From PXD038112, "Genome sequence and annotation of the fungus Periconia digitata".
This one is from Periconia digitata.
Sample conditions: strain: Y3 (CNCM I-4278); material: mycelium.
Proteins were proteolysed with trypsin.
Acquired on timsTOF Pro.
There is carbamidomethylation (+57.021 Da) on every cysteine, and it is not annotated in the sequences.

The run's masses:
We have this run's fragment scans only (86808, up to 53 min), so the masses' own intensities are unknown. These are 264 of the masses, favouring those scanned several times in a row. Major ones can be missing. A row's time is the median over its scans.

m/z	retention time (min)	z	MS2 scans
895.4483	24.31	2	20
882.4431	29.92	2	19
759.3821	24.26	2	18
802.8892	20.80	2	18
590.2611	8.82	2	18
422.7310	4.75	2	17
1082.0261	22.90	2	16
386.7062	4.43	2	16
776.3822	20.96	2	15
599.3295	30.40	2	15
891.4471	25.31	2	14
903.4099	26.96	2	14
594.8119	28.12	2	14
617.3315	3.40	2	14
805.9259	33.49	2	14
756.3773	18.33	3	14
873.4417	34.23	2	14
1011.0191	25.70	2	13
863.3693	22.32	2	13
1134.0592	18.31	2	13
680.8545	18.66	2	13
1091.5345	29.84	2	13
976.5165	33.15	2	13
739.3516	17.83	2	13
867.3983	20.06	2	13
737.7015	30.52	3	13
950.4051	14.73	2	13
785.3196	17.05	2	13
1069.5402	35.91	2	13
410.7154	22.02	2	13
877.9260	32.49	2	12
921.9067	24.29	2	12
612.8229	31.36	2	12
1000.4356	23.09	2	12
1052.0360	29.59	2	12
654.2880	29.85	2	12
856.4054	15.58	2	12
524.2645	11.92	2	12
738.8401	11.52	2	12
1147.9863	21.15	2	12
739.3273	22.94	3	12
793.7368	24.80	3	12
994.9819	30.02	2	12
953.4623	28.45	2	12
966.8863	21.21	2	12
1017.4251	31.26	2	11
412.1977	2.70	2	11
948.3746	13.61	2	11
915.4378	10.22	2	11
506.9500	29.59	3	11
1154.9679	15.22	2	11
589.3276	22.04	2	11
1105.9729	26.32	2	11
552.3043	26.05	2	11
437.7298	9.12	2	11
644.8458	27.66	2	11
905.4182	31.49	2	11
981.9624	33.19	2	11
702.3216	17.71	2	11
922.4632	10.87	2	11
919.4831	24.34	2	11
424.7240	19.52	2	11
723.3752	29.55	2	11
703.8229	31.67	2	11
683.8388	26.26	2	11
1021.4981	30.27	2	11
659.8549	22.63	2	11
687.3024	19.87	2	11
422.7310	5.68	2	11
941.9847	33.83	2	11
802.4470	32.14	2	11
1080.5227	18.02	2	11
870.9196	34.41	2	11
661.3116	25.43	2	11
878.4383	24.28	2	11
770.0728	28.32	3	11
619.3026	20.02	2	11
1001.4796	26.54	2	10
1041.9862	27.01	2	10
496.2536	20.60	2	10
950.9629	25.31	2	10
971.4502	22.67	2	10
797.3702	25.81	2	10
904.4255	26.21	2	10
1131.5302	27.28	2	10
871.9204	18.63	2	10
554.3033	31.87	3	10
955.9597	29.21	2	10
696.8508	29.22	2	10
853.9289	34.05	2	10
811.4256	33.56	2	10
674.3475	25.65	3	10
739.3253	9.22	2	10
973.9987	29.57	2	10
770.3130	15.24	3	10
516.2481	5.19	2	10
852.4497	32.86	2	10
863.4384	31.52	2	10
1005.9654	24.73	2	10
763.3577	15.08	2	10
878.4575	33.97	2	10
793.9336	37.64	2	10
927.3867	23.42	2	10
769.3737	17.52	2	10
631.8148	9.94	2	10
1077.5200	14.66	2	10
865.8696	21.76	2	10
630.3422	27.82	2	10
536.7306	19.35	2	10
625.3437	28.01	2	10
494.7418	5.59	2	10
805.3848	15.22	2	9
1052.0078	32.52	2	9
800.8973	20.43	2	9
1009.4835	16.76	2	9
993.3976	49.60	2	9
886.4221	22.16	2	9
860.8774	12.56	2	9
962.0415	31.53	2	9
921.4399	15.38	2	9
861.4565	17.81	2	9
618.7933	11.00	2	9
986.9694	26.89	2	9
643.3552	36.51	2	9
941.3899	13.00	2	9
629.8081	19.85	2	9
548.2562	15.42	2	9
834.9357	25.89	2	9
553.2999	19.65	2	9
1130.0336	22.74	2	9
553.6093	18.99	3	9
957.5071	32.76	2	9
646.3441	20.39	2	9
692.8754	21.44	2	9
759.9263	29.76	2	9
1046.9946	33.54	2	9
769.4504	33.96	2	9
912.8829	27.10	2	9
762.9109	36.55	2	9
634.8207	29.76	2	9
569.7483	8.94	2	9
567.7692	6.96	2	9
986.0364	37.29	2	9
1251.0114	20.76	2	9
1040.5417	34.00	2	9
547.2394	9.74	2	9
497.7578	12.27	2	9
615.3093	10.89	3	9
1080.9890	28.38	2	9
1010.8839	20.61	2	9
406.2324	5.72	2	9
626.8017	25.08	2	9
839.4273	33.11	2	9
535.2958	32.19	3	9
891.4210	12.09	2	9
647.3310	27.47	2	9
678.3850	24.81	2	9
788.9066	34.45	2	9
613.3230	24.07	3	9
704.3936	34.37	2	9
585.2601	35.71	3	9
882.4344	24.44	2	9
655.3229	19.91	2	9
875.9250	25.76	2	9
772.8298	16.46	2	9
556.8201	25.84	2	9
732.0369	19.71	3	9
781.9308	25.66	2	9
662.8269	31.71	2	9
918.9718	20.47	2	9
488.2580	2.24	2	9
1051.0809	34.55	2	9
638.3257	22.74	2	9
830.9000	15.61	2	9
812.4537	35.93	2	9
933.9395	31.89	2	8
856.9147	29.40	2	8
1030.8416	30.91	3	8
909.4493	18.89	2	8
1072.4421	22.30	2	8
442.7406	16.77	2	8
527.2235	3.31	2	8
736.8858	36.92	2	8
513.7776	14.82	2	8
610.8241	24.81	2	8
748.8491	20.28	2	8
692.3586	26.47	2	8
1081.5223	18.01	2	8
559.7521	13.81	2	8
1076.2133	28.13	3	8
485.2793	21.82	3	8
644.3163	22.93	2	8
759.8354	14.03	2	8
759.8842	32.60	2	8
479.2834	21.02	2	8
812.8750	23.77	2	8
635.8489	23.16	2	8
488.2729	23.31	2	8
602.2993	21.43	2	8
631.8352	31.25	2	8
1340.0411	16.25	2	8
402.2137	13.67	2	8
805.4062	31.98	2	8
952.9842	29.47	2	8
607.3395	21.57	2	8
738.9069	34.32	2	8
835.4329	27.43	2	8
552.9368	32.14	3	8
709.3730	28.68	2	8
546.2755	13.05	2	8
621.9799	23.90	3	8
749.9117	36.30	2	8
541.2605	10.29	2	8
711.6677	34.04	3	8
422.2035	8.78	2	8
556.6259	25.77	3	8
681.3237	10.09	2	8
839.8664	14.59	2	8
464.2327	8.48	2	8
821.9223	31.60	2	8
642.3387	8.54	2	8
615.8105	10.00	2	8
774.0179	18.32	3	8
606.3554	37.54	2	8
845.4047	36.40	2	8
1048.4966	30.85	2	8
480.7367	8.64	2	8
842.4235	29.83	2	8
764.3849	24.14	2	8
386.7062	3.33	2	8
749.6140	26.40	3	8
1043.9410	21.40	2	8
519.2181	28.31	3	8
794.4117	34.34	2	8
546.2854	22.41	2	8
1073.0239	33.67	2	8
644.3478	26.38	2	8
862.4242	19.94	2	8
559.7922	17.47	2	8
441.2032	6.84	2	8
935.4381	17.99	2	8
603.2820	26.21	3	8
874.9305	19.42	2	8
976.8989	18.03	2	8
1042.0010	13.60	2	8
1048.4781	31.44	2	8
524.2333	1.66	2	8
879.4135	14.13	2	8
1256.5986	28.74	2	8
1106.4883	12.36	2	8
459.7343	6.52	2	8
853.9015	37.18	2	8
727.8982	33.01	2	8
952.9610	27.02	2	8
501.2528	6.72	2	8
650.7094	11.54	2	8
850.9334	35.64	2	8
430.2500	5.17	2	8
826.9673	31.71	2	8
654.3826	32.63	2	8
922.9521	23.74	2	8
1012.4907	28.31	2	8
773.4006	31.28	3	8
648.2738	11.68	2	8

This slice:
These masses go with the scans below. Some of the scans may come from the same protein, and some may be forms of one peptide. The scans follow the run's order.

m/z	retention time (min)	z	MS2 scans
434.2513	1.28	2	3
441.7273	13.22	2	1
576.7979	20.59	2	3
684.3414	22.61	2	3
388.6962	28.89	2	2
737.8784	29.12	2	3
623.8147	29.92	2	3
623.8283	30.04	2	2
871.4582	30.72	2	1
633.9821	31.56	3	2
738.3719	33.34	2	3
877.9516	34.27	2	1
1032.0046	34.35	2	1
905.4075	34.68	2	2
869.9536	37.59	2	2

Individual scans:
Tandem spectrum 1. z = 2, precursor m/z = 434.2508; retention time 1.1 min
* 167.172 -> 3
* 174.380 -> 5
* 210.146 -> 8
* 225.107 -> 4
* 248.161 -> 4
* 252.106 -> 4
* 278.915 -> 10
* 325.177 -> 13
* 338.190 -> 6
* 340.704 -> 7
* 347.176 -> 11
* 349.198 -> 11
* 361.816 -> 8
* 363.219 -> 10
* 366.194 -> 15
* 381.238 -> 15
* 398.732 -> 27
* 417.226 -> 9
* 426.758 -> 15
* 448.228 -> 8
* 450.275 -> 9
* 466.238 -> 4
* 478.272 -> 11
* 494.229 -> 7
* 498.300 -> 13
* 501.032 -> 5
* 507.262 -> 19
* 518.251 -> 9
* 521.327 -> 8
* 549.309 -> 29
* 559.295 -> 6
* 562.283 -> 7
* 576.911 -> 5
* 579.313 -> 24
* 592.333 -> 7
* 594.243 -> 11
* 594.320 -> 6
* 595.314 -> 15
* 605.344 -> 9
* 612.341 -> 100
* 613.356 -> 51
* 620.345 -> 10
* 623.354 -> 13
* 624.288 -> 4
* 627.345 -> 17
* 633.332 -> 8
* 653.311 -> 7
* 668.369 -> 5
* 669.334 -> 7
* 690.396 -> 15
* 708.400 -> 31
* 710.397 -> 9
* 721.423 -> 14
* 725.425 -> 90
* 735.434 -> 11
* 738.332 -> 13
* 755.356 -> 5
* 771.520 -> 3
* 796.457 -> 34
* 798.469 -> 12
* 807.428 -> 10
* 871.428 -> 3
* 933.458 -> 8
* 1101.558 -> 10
Suggested sequence: AALNHLTK
Conf.: 99%
Other candidates: -
Identified fragments:
ion	m/z
y2	248.161
y6++	363.219
y7++	398.732
int(NHLT)	466.238
int(LNHL)	478.272
y4	498.300
b5	507.262
y5-NH3	595.314
y5	612.341
b6	620.345
y6-NH3	708.400
y6	725.425
y7	796.457

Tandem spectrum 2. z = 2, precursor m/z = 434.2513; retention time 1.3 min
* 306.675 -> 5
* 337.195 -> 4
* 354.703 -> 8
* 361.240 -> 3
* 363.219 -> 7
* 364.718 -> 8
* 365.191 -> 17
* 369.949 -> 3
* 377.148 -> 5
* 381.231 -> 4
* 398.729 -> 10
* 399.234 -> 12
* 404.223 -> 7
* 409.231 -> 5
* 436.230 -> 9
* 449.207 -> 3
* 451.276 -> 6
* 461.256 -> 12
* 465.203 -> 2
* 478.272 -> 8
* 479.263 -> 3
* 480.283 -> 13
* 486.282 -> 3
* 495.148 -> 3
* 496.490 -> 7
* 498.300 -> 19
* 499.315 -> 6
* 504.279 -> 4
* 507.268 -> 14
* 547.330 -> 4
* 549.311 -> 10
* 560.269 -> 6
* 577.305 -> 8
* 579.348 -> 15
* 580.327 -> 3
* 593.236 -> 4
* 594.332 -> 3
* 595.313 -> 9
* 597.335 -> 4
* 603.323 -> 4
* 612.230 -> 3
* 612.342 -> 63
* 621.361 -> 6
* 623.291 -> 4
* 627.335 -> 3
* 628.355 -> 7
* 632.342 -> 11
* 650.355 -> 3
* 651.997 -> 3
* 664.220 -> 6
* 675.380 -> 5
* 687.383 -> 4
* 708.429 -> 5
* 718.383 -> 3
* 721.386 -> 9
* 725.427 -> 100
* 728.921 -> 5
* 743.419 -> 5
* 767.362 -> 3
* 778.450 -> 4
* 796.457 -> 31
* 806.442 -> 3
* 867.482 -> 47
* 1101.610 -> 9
Same precursor as scan 1 and at about the same time. Recurring here: that scan's b5, y4, y5, y6, y6++, y7 and y7++.
Suggested sequence: AALNHLTK
Conf.: 99%
Other candidates: -
Identified fragments:
ion	m/z
y5++	306.675
y6-NH3++	354.703
y3	361.240
y6++	363.219
int(LNH)	365.191
y7++	398.729
int(ALNH)	436.230
int(LNHL)	478.272
y4-H2O	480.283
y4	498.300
b5	507.268
y5-H2O	594.332
y5-NH3	595.313
b6-NH3	603.323
y5	612.342
b7	721.386
y6	725.427
y7-H2O	778.450
y7	796.457

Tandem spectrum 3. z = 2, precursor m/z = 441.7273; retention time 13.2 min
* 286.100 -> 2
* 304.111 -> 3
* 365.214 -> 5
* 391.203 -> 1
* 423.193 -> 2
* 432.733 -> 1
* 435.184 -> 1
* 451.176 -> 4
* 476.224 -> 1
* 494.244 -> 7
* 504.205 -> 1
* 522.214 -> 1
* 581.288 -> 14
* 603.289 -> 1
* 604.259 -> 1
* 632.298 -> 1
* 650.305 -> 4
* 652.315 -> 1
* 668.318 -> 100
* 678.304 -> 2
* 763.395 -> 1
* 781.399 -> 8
Suggested sequence: TLSSEFAK
Conf.: 99%
Other candidates: -
Identified fragments:
ion	m/z
int(SSE-H2O)	286.100
int(SSE)	304.111
y3	365.214
y7++	391.203
int(SEFA)	435.184
int(SSEF)	451.176
y5	581.288
y6-H2O	650.305
y6	668.318
y7-H2O	763.395
y7	781.399

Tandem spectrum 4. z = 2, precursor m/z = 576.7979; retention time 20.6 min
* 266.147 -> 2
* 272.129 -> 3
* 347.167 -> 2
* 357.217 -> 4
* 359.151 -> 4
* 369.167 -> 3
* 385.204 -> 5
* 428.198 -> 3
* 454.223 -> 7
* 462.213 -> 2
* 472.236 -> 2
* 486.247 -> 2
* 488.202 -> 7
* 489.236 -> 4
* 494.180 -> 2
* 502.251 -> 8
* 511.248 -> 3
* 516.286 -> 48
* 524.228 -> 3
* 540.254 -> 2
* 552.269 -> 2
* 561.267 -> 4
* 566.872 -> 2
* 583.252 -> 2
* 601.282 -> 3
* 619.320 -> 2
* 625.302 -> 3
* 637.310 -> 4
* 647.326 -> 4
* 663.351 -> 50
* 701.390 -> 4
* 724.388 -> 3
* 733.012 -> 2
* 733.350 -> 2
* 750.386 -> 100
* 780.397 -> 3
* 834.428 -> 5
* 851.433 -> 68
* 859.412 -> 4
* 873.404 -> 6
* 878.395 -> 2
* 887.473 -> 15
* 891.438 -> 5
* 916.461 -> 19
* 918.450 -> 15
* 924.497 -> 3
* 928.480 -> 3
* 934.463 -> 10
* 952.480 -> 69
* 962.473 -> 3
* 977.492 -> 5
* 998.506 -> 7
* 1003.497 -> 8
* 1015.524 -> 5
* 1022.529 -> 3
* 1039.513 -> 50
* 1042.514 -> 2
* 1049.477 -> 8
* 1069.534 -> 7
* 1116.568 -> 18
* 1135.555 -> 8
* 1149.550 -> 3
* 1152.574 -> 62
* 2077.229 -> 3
Suggested sequence: ISTTSFGGLNR
Conf.: 99%
Other candidates: -
Identified fragments:
ion	m/z
b4-H2O	385.204
b5-H2O	472.236
y5	516.286
b6	637.310
y6	663.351
b8-H2O	733.350
y7	750.386
y8	851.433
y9-H2O	934.463
y9	952.480
y10	1039.513

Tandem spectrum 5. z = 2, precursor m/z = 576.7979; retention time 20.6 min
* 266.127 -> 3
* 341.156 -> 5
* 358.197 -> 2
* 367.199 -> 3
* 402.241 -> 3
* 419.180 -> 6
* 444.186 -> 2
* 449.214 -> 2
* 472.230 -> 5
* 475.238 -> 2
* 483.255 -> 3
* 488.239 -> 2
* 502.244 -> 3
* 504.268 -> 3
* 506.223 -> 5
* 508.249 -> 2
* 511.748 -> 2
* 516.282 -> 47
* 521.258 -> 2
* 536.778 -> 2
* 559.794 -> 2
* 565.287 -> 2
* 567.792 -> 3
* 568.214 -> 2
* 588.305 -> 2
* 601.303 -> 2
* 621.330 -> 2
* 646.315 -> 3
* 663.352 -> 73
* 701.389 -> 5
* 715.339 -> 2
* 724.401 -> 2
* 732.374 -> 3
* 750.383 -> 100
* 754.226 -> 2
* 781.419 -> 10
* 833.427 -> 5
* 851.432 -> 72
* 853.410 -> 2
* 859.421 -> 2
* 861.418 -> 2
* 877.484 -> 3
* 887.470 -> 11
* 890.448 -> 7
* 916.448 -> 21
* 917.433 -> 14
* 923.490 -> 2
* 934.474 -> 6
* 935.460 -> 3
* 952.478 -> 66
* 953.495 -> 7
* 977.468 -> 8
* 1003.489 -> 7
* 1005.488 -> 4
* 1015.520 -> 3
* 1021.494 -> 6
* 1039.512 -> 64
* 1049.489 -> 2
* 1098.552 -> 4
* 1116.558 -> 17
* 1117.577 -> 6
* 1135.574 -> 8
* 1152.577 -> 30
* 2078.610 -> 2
The same precursor as scan 4 and at about the same time. Recurring here: that scan's y5, y6, y7, y8, y9 and y10.
Suggested sequence: ISTTSFGGLNR
Conf.: 99%
Other candidates: -
Identified fragments:
ion	m/z
y3	402.241
b5-H2O	472.230
y10-NH3++	511.748
y5	516.282
p-H2O++	567.792
y6	663.352
y7-H2O	732.374
y7	750.383
y8-H2O	833.427
y8	851.432
y9-H2O	934.474
y9-NH3	935.460
y9	952.478
y10-H2O	1021.494
y10	1039.512

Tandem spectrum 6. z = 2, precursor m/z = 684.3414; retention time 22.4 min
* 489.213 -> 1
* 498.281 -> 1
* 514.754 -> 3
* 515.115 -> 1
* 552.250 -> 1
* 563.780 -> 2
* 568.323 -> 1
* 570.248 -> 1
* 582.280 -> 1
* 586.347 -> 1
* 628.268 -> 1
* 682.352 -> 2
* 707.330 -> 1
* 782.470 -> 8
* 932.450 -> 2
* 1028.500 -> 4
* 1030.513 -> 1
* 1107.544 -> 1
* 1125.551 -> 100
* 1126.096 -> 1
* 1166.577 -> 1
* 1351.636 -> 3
Suggested sequence: LEPPSYVYNASK
Conf.: 90%
Other candidates: -
Identified fragments:
ion	m/z
y9++	514.754
y5	582.280
y9	1028.500
y10-H2O	1107.544
y10	1125.551

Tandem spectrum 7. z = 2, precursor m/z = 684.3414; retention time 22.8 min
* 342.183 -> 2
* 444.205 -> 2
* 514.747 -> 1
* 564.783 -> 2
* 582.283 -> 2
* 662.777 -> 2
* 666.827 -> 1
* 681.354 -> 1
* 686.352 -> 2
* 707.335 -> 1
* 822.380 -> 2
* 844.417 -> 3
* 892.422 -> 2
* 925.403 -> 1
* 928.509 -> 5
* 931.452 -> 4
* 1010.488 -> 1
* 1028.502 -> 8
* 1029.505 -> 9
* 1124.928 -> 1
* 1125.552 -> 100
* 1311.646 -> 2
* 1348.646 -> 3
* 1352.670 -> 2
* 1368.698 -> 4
Same precursor as scan 6 and at about the same time. Shared peaks include scan 6's y5, y9 and y10.
Suggested sequence: LEPPSYVYNASK
Conf.: 99%
Other candidates: -
Identified fragments:
ion	m/z
y5	582.283
y6	681.354
int(PPSYVY)	707.335
y7	844.417
y8	931.452
y9-H2O	1010.488
y9	1028.502
y9 isotope	1029.505
y10	1125.552

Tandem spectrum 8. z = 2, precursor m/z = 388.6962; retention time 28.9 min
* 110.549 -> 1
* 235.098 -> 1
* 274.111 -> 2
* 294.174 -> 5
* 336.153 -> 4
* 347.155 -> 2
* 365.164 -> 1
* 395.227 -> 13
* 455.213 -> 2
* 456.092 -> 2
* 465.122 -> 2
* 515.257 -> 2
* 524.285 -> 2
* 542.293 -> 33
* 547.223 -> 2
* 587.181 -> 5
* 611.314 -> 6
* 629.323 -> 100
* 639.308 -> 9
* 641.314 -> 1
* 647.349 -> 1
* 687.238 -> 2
Suggested sequence: none found

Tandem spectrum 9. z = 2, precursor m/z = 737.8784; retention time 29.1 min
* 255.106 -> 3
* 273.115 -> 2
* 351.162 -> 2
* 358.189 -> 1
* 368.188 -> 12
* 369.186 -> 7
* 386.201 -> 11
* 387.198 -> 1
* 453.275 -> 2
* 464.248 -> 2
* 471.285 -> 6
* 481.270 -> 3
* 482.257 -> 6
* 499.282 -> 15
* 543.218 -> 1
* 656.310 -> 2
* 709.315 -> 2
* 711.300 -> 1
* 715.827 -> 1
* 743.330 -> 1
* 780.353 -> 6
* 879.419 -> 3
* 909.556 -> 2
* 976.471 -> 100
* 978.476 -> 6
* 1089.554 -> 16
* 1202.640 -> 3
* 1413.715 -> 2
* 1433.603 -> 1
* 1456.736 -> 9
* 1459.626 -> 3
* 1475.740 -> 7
Suggested sequence: NGTLIPVACDISSK
Conf.: 90%
Other candidates: -
Identified fragments:
ion	m/z
b3-H2O	255.106
b3	273.115
b4-H2O	368.188
b4	386.201
b5-H2O	481.270
b5-NH3	482.257
b5	499.282
int(PVACD)	543.218
y6	709.315
y7	780.353
y8	879.419
y9	976.471
y10	1089.554
y11	1202.640

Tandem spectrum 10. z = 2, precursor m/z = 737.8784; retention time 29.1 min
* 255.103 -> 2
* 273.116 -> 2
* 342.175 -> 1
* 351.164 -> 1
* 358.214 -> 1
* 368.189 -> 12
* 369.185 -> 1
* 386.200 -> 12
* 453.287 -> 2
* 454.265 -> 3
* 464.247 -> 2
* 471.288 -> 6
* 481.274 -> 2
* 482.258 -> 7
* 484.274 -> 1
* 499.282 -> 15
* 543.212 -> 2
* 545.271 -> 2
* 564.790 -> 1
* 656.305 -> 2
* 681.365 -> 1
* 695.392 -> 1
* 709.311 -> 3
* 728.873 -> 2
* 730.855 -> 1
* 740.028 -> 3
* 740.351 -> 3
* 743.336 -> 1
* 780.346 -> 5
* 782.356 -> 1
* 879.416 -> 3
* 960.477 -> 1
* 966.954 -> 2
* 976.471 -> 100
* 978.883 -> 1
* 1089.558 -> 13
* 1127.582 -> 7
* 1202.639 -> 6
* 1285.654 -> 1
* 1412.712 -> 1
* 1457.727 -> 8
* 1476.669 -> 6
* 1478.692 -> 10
Same precursor as scan 9 and at about the same time. Recurring here: scan 9's b4, b5, y6, y7, y8, y9, y10 and y11.
Suggested sequence: NGTLIPVACDISSK
Conf.: 90%
Other candidates: -
Identified fragments:
ion	m/z
b3-H2O	255.103
b3	273.116
b4-H2O	368.189
b4	386.200
a5	471.288
b5-H2O	481.274
b5-NH3	482.258
b5	499.282
y10++	545.271
int(PVACDI)	656.305
b7	695.392
y6	709.311
p-H2O++	728.873
y7	780.346
y8	879.416
y9	976.471
y10	1089.558
y11	1202.639
y12-H2O	1285.654

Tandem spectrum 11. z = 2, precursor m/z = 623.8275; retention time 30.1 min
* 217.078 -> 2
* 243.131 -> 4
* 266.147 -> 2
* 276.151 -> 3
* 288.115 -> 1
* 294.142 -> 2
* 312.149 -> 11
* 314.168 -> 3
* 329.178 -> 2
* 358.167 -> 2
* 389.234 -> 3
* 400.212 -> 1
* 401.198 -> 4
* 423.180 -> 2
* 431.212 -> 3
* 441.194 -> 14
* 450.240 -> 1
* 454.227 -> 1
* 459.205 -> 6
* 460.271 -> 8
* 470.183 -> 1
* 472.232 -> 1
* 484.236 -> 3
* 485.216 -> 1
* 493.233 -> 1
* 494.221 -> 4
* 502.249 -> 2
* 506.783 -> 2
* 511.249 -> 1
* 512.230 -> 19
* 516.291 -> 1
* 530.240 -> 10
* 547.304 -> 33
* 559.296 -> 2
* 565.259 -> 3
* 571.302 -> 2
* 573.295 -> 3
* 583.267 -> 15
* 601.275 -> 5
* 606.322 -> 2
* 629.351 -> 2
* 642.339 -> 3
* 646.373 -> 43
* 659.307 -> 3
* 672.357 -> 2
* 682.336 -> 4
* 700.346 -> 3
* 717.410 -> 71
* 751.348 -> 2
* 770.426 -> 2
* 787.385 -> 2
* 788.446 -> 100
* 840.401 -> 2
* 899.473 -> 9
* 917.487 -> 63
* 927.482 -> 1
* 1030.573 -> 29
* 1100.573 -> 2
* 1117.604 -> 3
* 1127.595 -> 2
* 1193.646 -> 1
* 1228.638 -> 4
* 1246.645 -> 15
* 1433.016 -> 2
Suggested sequence: ESLEAAVSAIEK
Conf.: 99%
Other candidates: -
Identified fragments:
ion	m/z
b2	217.078
int(LE)	243.131
y2	276.151
b3-H2O	312.149
int(LEA)	314.168
int(AAVS)	329.178
y3	389.234
int(SLEA)	401.198
a4	431.212
b4-H2O	441.194
y9-H2O++	450.240
b4	459.205
y4	460.271
a5	502.249
y10-H2O++	506.783
b5-H2O	512.230
b5	530.240
y5	547.304
y11++	559.296
b6-H2O	583.267
b6	601.275
y6-NH3	629.351
y6	646.373
b7-H2O	682.336
b7	700.346
y7	717.410
y8-H2O	770.426
b8	787.385
y8	788.446
b9-H2O	840.401
y9-H2O	899.473
y9	917.487
y10	1030.573
y11-NH3	1100.573
y11	1117.604
p	1246.645

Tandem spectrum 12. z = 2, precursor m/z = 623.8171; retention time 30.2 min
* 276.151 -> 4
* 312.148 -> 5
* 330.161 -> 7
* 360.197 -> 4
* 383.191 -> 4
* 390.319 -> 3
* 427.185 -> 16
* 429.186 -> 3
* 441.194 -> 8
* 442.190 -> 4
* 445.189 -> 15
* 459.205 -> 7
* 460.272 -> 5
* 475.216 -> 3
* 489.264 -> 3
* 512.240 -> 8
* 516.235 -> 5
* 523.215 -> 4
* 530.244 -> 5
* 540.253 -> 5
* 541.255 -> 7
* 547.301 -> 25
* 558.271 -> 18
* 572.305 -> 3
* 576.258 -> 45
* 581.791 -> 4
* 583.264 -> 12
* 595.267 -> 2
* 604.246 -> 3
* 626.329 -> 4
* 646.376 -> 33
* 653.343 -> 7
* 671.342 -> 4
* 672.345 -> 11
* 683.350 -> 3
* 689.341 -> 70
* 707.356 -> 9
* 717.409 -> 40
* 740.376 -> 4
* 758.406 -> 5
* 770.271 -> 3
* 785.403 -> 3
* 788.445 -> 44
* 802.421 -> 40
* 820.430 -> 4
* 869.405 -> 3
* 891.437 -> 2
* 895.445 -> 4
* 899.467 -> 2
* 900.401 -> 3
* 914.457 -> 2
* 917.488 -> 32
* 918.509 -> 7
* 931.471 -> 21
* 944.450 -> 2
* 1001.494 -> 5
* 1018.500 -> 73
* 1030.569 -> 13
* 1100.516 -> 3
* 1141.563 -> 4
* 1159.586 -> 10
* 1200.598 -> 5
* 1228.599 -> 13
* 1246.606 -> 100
Same precursor as scan 11 and at about the same time. Recurring here: scan 11's y2, y4, y5, y6, y7, y8, y9 and y10.
Suggested sequence: ESLEAAVSAIEK
Conf.: 90%
Other candidates: -
Identified fragments:
ion	m/z
y2	276.151
b3-H2O	312.148
b3	330.161
b4-H2O	441.194
b4	459.205
y4	460.272
b5	530.244
y5	547.301
b6-H2O	583.264
y6	646.376
y7	717.409
y8	788.445
y9-H2O	899.467
y9	917.488
y10	1030.569

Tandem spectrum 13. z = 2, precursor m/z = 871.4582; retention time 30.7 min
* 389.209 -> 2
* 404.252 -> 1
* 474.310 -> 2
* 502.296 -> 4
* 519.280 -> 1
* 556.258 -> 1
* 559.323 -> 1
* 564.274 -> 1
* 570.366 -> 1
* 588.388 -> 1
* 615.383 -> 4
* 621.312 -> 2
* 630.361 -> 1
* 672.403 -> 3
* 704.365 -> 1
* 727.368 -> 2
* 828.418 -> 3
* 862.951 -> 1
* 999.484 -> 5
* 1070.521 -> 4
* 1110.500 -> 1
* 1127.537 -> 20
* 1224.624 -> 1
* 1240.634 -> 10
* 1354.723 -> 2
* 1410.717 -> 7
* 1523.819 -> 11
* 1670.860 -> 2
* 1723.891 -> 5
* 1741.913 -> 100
Suggested sequence: AFLGLLGAGNTHADSIGK
Conf.: 99%
Other candidates: -
Identified fragments:
ion	m/z
y4	404.252
b5	502.296
y5	519.280
y12++	564.274
b6	615.383
b7	672.403
b15-H2O++	704.365
y7	727.368
y8	828.418
p-NH3++	862.951
y10	999.484
y11	1070.521
y12-NH3	1110.500
y12	1127.537
y13	1240.634
y15	1410.717
y16	1523.819
y17	1670.860
p	1741.913

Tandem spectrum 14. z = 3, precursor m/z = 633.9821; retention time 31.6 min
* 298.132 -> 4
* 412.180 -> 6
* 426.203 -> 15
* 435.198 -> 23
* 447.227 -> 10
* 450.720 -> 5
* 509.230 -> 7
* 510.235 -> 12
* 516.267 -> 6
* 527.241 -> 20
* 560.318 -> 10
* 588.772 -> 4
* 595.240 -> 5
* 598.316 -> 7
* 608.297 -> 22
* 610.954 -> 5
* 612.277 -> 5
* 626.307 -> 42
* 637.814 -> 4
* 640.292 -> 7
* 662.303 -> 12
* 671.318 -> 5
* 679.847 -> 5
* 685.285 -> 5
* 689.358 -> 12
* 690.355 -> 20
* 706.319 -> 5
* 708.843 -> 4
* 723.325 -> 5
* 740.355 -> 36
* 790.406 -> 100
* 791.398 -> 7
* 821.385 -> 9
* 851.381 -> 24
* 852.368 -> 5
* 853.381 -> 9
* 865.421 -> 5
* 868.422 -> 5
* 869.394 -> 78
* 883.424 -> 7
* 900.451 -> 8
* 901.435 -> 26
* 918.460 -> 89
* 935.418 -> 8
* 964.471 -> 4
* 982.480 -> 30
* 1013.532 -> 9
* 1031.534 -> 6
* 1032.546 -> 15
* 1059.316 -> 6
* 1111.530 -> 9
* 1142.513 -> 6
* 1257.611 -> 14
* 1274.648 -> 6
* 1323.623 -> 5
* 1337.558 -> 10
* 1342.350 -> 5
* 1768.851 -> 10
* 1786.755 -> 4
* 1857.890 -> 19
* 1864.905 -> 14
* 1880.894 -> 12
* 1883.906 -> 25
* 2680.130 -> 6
Suggested sequence: PAEQTVNELQTELWNK
Conf.: 99%
Other candidates: -
Identified fragments:
ion	m/z
b3	298.132
b4	426.203
y3	447.227
b5-H2O	509.230
y8++	516.267
b5	527.241
y4	560.318
a6	598.316
b6-H2O	608.297
b6	626.307
y10++	637.814
y5	689.358
b7-NH3	723.325
b7	740.355
y6	790.406
b8-H2O	851.381
b8-NH3	852.368
b8	869.394
y7-H2O	900.451
y7-NH3	901.435
y7	918.460
b9-H2O	964.471
b9	982.480
y8-H2O	1013.532
y8	1031.534
y10-NH3	1257.611
y10	1274.648
b12-NH3	1323.623

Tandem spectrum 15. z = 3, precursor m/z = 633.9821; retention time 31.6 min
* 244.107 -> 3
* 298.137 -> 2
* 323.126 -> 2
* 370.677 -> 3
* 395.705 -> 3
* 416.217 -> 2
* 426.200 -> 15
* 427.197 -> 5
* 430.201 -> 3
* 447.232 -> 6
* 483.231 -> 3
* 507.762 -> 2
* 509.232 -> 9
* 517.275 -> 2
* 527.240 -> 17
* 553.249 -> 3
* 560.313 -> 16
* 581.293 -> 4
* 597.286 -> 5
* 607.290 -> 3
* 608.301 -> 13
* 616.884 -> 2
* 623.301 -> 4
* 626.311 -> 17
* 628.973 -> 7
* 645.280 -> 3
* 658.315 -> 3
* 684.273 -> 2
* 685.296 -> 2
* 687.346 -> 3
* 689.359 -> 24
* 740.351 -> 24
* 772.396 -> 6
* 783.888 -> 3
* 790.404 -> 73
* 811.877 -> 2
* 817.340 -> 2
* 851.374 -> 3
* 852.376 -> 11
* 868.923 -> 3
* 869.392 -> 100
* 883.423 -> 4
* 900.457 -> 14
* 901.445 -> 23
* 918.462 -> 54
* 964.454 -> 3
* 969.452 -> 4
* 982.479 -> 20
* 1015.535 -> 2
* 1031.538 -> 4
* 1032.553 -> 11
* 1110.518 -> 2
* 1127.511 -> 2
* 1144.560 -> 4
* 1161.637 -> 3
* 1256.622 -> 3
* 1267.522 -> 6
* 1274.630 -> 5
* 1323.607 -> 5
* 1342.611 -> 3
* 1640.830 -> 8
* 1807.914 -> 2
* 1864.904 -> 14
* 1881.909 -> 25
Same precursor as scan 14 and at about the same time. The peaks in common include scan 14's b9, y3, y4, y5, y6, y7, y8 and y10.
Suggested sequence: PAEQTVNELQTELWNK
Conf.: 99%
Other candidates: -
Identified fragments:
ion	m/z
b3	298.137
y6++	395.705
b4	426.200
y3-NH3	430.201
y3	447.232
y8-NH3++	507.762
b5-H2O	509.232
b5	527.240
y4	560.313
b6-H2O	608.301
b6	626.311
y11++	687.346
y5	689.359
b7	740.351
y6-H2O	772.396
y6	790.404
b8-H2O	851.374
b8-NH3	852.376
b8	869.392
y7-H2O	900.457
y7-NH3	901.445
y7	918.462
b9-H2O	964.454
b9	982.479
y8	1031.538
y10-H2O	1256.622
y10	1274.630
b12-NH3	1323.607

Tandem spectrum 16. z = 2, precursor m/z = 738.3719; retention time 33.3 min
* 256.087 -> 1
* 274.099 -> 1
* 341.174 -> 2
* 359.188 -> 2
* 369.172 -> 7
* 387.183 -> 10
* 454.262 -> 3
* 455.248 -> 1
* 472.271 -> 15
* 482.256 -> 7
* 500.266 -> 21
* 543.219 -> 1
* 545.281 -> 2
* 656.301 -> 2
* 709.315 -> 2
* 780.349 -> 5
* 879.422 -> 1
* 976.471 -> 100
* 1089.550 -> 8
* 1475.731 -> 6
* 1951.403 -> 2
Compared with scan 9, the neutral mass is about 0.99 Da heavier. Recurring here: scan 9's y6, y7, y8, y9 and y10. Shifted by that mass: that scan's b3 to 274.099, b4 to 387.183, b5 to 500.266.
Suggested sequence: N[Deamidated]GTLIPVACDISSK
Conf.: 90%
Other candidates: -
Identified fragments:
ion	m/z
b3-H2O	256.087
b3	274.099
a4	359.188
b4-H2O	369.172
b4	387.183
a5	472.271
b5-H2O	482.256
b5	500.266
int(PVACD)	543.219
y10++	545.281
int(PVACDI)	656.301
y6	709.315
y7	780.349
y8	879.422
y9	976.471
y10	1089.550
p	1475.731

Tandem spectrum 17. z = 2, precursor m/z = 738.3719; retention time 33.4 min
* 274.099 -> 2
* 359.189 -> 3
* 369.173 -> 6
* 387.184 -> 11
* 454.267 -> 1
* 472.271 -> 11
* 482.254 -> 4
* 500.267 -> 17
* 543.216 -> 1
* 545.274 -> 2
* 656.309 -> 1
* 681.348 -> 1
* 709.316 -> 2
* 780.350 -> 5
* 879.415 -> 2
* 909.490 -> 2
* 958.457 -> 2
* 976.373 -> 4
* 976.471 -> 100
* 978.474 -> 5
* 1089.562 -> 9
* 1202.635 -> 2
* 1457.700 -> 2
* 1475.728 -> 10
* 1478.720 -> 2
The same precursor as scan 16 and at about the same time. The peaks in common include that scan's b4, b5, y6, y7, y8, y9, y10 and y10++.
Suggested sequence: N[Deamidated]GTLIPVACDISSK
Conf.: 75%
Other candidates: -
Identified fragments:
ion	m/z
b3	274.099
a4	359.189
b4-H2O	369.173
b4	387.184
a5	472.271
b5-H2O	482.254
b5	500.267
int(PVACD)	543.216
y10++	545.274
y6	709.316
y7	780.350
y8	879.415
y9-H2O	958.457
y9	976.471
y10	1089.562
y11	1202.635
p	1475.728

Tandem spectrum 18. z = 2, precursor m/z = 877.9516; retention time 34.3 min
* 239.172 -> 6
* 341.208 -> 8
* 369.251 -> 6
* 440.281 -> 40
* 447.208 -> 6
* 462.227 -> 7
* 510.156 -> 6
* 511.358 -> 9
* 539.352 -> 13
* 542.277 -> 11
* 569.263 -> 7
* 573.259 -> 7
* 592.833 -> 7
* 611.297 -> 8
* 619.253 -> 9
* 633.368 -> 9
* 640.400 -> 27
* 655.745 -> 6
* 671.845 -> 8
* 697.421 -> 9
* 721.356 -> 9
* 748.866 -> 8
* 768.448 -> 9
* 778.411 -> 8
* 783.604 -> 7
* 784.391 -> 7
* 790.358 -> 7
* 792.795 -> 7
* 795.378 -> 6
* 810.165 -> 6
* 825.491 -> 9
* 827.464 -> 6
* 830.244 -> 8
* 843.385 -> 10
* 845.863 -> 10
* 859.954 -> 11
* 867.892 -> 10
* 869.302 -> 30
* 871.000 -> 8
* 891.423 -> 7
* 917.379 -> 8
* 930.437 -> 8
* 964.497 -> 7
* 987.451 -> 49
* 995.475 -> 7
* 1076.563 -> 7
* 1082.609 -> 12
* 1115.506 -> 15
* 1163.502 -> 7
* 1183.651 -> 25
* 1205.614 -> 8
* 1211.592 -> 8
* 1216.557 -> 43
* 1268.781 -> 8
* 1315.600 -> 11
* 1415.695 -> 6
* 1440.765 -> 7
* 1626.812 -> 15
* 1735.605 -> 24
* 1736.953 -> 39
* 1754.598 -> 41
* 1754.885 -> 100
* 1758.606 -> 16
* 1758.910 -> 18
Suggested sequence: GLVAVVTGAGSGLGEIM[Oxidation]AH
Conf.: 85%
Other candidates: -
Identified fragments:
ion	m/z
b5	440.281
a6	511.358
b6	539.352
b7	640.400
b8	697.421
b9	768.448
b10	825.491
y8	843.385
y9	930.437
y10	987.451
b13	1082.609
y12	1115.506
y13	1216.557

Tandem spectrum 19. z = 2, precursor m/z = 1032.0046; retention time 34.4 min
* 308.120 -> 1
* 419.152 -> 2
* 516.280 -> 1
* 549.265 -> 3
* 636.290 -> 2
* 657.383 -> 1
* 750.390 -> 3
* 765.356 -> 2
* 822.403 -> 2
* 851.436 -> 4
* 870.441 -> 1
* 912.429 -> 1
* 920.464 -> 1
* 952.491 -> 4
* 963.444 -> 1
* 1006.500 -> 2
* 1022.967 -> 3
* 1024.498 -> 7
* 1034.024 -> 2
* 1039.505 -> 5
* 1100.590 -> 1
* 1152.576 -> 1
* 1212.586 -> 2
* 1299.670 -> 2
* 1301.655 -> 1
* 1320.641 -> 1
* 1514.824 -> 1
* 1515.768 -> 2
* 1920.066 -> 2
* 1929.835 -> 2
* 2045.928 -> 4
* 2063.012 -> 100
Compared with scan 4, this peptide measures about 910.41 Da heavier. The peaks in common include scan 4's y5, y7, y8, y9 and y10.
Suggested sequence: SGYLQSQFISTTSFGGLNR
Conf.: 99%
Other candidates: -
Identified fragments:
ion	m/z
b3	308.120
y5	516.280
b5	549.265
b6	636.290
y7	750.390
y8	851.436
y9	952.491
b9-H2O	1006.500
b9	1024.498
y10	1039.505
b11	1212.586
y12	1299.670
p	2063.012

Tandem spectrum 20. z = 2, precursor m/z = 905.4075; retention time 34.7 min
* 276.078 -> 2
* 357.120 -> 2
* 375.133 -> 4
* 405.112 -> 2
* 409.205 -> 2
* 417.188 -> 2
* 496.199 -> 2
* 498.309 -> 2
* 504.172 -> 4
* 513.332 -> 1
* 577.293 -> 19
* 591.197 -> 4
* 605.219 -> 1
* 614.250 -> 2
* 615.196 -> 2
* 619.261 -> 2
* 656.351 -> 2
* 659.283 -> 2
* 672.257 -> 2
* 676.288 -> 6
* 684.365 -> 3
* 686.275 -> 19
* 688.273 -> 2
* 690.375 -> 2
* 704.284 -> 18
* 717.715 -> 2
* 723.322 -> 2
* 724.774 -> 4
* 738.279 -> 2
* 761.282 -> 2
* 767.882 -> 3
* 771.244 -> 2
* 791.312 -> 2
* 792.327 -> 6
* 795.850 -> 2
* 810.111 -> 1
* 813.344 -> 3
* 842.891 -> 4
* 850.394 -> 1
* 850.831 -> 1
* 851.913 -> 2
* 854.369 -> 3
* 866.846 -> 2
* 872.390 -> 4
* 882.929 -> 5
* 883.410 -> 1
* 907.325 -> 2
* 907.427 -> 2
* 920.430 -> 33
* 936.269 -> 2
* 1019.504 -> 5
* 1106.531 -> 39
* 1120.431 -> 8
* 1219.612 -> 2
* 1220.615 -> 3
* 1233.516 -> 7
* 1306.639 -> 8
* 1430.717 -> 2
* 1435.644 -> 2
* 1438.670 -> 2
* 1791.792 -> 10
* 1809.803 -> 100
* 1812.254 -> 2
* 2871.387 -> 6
Suggested sequence: CDVESISVDDLPADFK
Conf.: 99%
Other candidates: -
Identified fragments:
ion	m/z
b3-H2O	357.120
b3	375.133
y3	409.205
b4	504.172
y5	577.293
b5	591.197
a6	676.288
b6-H2O	686.275
y6	690.375
b6	704.284
y14++	767.882
b7	791.312
b8-H2O	872.390
y8	920.430
y9	1019.504
y10	1106.531
b10	1120.431
y11	1219.612
y11 isotope	1220.615
b11	1233.516
y12	1306.639
p	1809.803

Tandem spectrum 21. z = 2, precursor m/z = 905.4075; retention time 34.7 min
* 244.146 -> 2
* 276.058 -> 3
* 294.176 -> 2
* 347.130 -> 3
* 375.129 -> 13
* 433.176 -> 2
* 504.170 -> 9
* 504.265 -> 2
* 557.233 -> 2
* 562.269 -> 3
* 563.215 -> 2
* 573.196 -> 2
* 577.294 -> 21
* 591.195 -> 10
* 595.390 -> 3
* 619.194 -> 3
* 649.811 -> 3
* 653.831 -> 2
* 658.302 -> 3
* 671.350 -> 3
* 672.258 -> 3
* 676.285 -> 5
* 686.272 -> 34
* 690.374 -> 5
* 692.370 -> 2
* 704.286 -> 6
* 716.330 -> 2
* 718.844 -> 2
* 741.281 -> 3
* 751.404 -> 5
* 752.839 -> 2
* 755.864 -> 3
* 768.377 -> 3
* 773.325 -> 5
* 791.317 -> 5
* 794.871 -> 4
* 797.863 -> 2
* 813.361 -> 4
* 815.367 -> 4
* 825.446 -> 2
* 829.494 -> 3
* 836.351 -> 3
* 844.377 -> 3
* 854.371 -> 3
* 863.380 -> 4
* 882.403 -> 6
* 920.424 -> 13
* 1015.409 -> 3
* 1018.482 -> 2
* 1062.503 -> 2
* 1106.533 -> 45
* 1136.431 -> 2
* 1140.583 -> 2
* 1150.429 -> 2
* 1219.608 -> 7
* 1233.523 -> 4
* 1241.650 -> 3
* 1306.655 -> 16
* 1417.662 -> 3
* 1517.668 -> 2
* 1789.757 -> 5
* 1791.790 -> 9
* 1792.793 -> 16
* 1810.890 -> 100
The same precursor as scan 20 and at about the same time. Recurring here: that scan's b7, b11, y5, y6, y8, y10, y11 and y12.
Suggested sequence: CDVESISVDDLPADFK
Conf.: 99%
Other candidates: -
Identified fragments:
ion	m/z
b2	276.058
y2	294.176
a3	347.130
b3	375.129
b4	504.170
b5-H2O	573.196
y5	577.294
b5	591.195
y12++	653.831
b6-H2O	686.272
y6	690.374
b6	704.286
b7	791.317
y8	920.424
y10	1106.533
y11	1219.608
b11	1233.523
y12	1306.655
y13-H2O	1417.662

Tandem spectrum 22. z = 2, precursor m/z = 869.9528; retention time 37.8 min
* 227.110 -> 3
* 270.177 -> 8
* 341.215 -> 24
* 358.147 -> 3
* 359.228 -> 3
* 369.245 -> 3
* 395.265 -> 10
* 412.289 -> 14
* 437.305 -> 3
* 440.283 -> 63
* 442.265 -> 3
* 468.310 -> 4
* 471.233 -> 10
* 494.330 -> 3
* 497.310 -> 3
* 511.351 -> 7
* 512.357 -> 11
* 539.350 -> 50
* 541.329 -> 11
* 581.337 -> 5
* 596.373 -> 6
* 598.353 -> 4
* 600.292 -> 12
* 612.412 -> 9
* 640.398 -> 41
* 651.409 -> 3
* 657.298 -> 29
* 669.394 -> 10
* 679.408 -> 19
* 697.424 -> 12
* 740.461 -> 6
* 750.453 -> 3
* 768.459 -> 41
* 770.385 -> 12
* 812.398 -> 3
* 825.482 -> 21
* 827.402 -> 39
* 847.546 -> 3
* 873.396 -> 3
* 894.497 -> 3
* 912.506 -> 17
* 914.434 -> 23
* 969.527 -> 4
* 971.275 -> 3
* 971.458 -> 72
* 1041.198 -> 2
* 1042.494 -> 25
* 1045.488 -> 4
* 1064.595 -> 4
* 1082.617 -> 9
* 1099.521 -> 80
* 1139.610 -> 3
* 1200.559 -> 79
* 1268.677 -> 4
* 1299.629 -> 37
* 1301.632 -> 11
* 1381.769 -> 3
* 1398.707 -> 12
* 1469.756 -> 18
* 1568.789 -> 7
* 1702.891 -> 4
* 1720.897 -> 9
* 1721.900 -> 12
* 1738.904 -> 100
Against scan 18, the neutral mass is about 16.00 Da lighter. The peaks in common include scan 18's b5, b6, b7, b8, b9, b10 and b13. Shifted by that mass: scan 18's y8 to 827.402, y9 to 914.434, y10 to 971.458, y12 to 1099.521, y13 to 1200.559.
Suggested sequence: GLVAVVTGAGSGLGEIMAH
Conf.: 99%
Other candidates: -
Identified fragments:
ion	m/z
y2	227.110
b3	270.177
b4	341.215
y3	358.147
int(VAVV)	369.245
a5	412.289
b5	440.283
y4	471.233
b6	539.350
b7	640.398
y6	657.298
b8-H2O	679.408
b8	697.424
a9	740.461
b9-H2O	750.453
b9	768.459
y7	770.385
b10	825.482
y8	827.402
b11-H2O	894.497
b11	912.506
y9	914.434
b12	969.527
y10	971.458
y11	1042.494
b13-H2O	1064.595
b13	1082.617
y12	1099.521
y13	1200.559
b15	1268.677
y14	1299.629
b16	1381.769
y15	1398.707
y16	1469.756
y17	1568.789
p	1738.904

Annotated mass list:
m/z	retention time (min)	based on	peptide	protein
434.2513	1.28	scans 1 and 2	AALNHLTK	NAD(P)-binding protein (A0A9W4XR40)
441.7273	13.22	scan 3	TLSSEFAK	NAD(P)-binding protein (A0A9W4XR40)
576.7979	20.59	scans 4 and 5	ISTTSFGGLNR	NAD(P)-binding protein (A0A9W4XR40)
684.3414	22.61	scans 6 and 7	LEPPSYVYNASK	NAD(P)-binding protein (A0A9W4XR40)
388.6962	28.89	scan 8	unlabelled	-
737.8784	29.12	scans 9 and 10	NGTLIPVACDISSK	NAD(P)-binding protein (A0A9W4XR40)
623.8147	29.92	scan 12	ESLEAAVSAIEK	NAD(P)-binding protein (A0A9W4XR40)
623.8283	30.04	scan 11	ESLEAAVSAIEK	NAD(P)-binding protein (A0A9W4XR40)
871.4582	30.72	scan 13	AFLGLLGAGNTHADSIGK	NAD(P)-binding protein (A0A9W4XR40)
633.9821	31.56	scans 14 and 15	PAEQTVNELQTELWNK	NAD(P)-binding protein (A0A9W4XR40)
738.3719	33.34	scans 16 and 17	N[Deamidated]GTLIPVACDISSK	NAD(P)-binding protein (A0A9W4XR40)
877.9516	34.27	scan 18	GLVAVVTGAGSGLGEIM[Oxidation]AH	NAD(P)-binding protein (A0A9W4XR40)
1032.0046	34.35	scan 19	SGYLQSQFISTTSFGGLNR	NAD(P)-binding protein (A0A9W4XR40)
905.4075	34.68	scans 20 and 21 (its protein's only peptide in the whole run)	CDVESISVDDLPADFK	DUF8032 domain-containing protein (A0A9W4XWR1) (rests on one peptide)
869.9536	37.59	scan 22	GLVAVVTGAGSGLGEIMAH	NAD(P)-binding protein (A0A9W4XR40)

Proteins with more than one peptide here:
- Scans 1, 2, 3, 4, 5, 6, 7, 9, 10, 11, 12, 13, 14, 15, 16, 18, 19 and 22: 10 peptides of NAD(P)-binding protein (PDIGIT_LOCUS13728, A0A9W4XR40). These scans cover residues 140-158, 187-212, 237-252 and 275-339 of its 369 residues. Scan 17 may belong here too.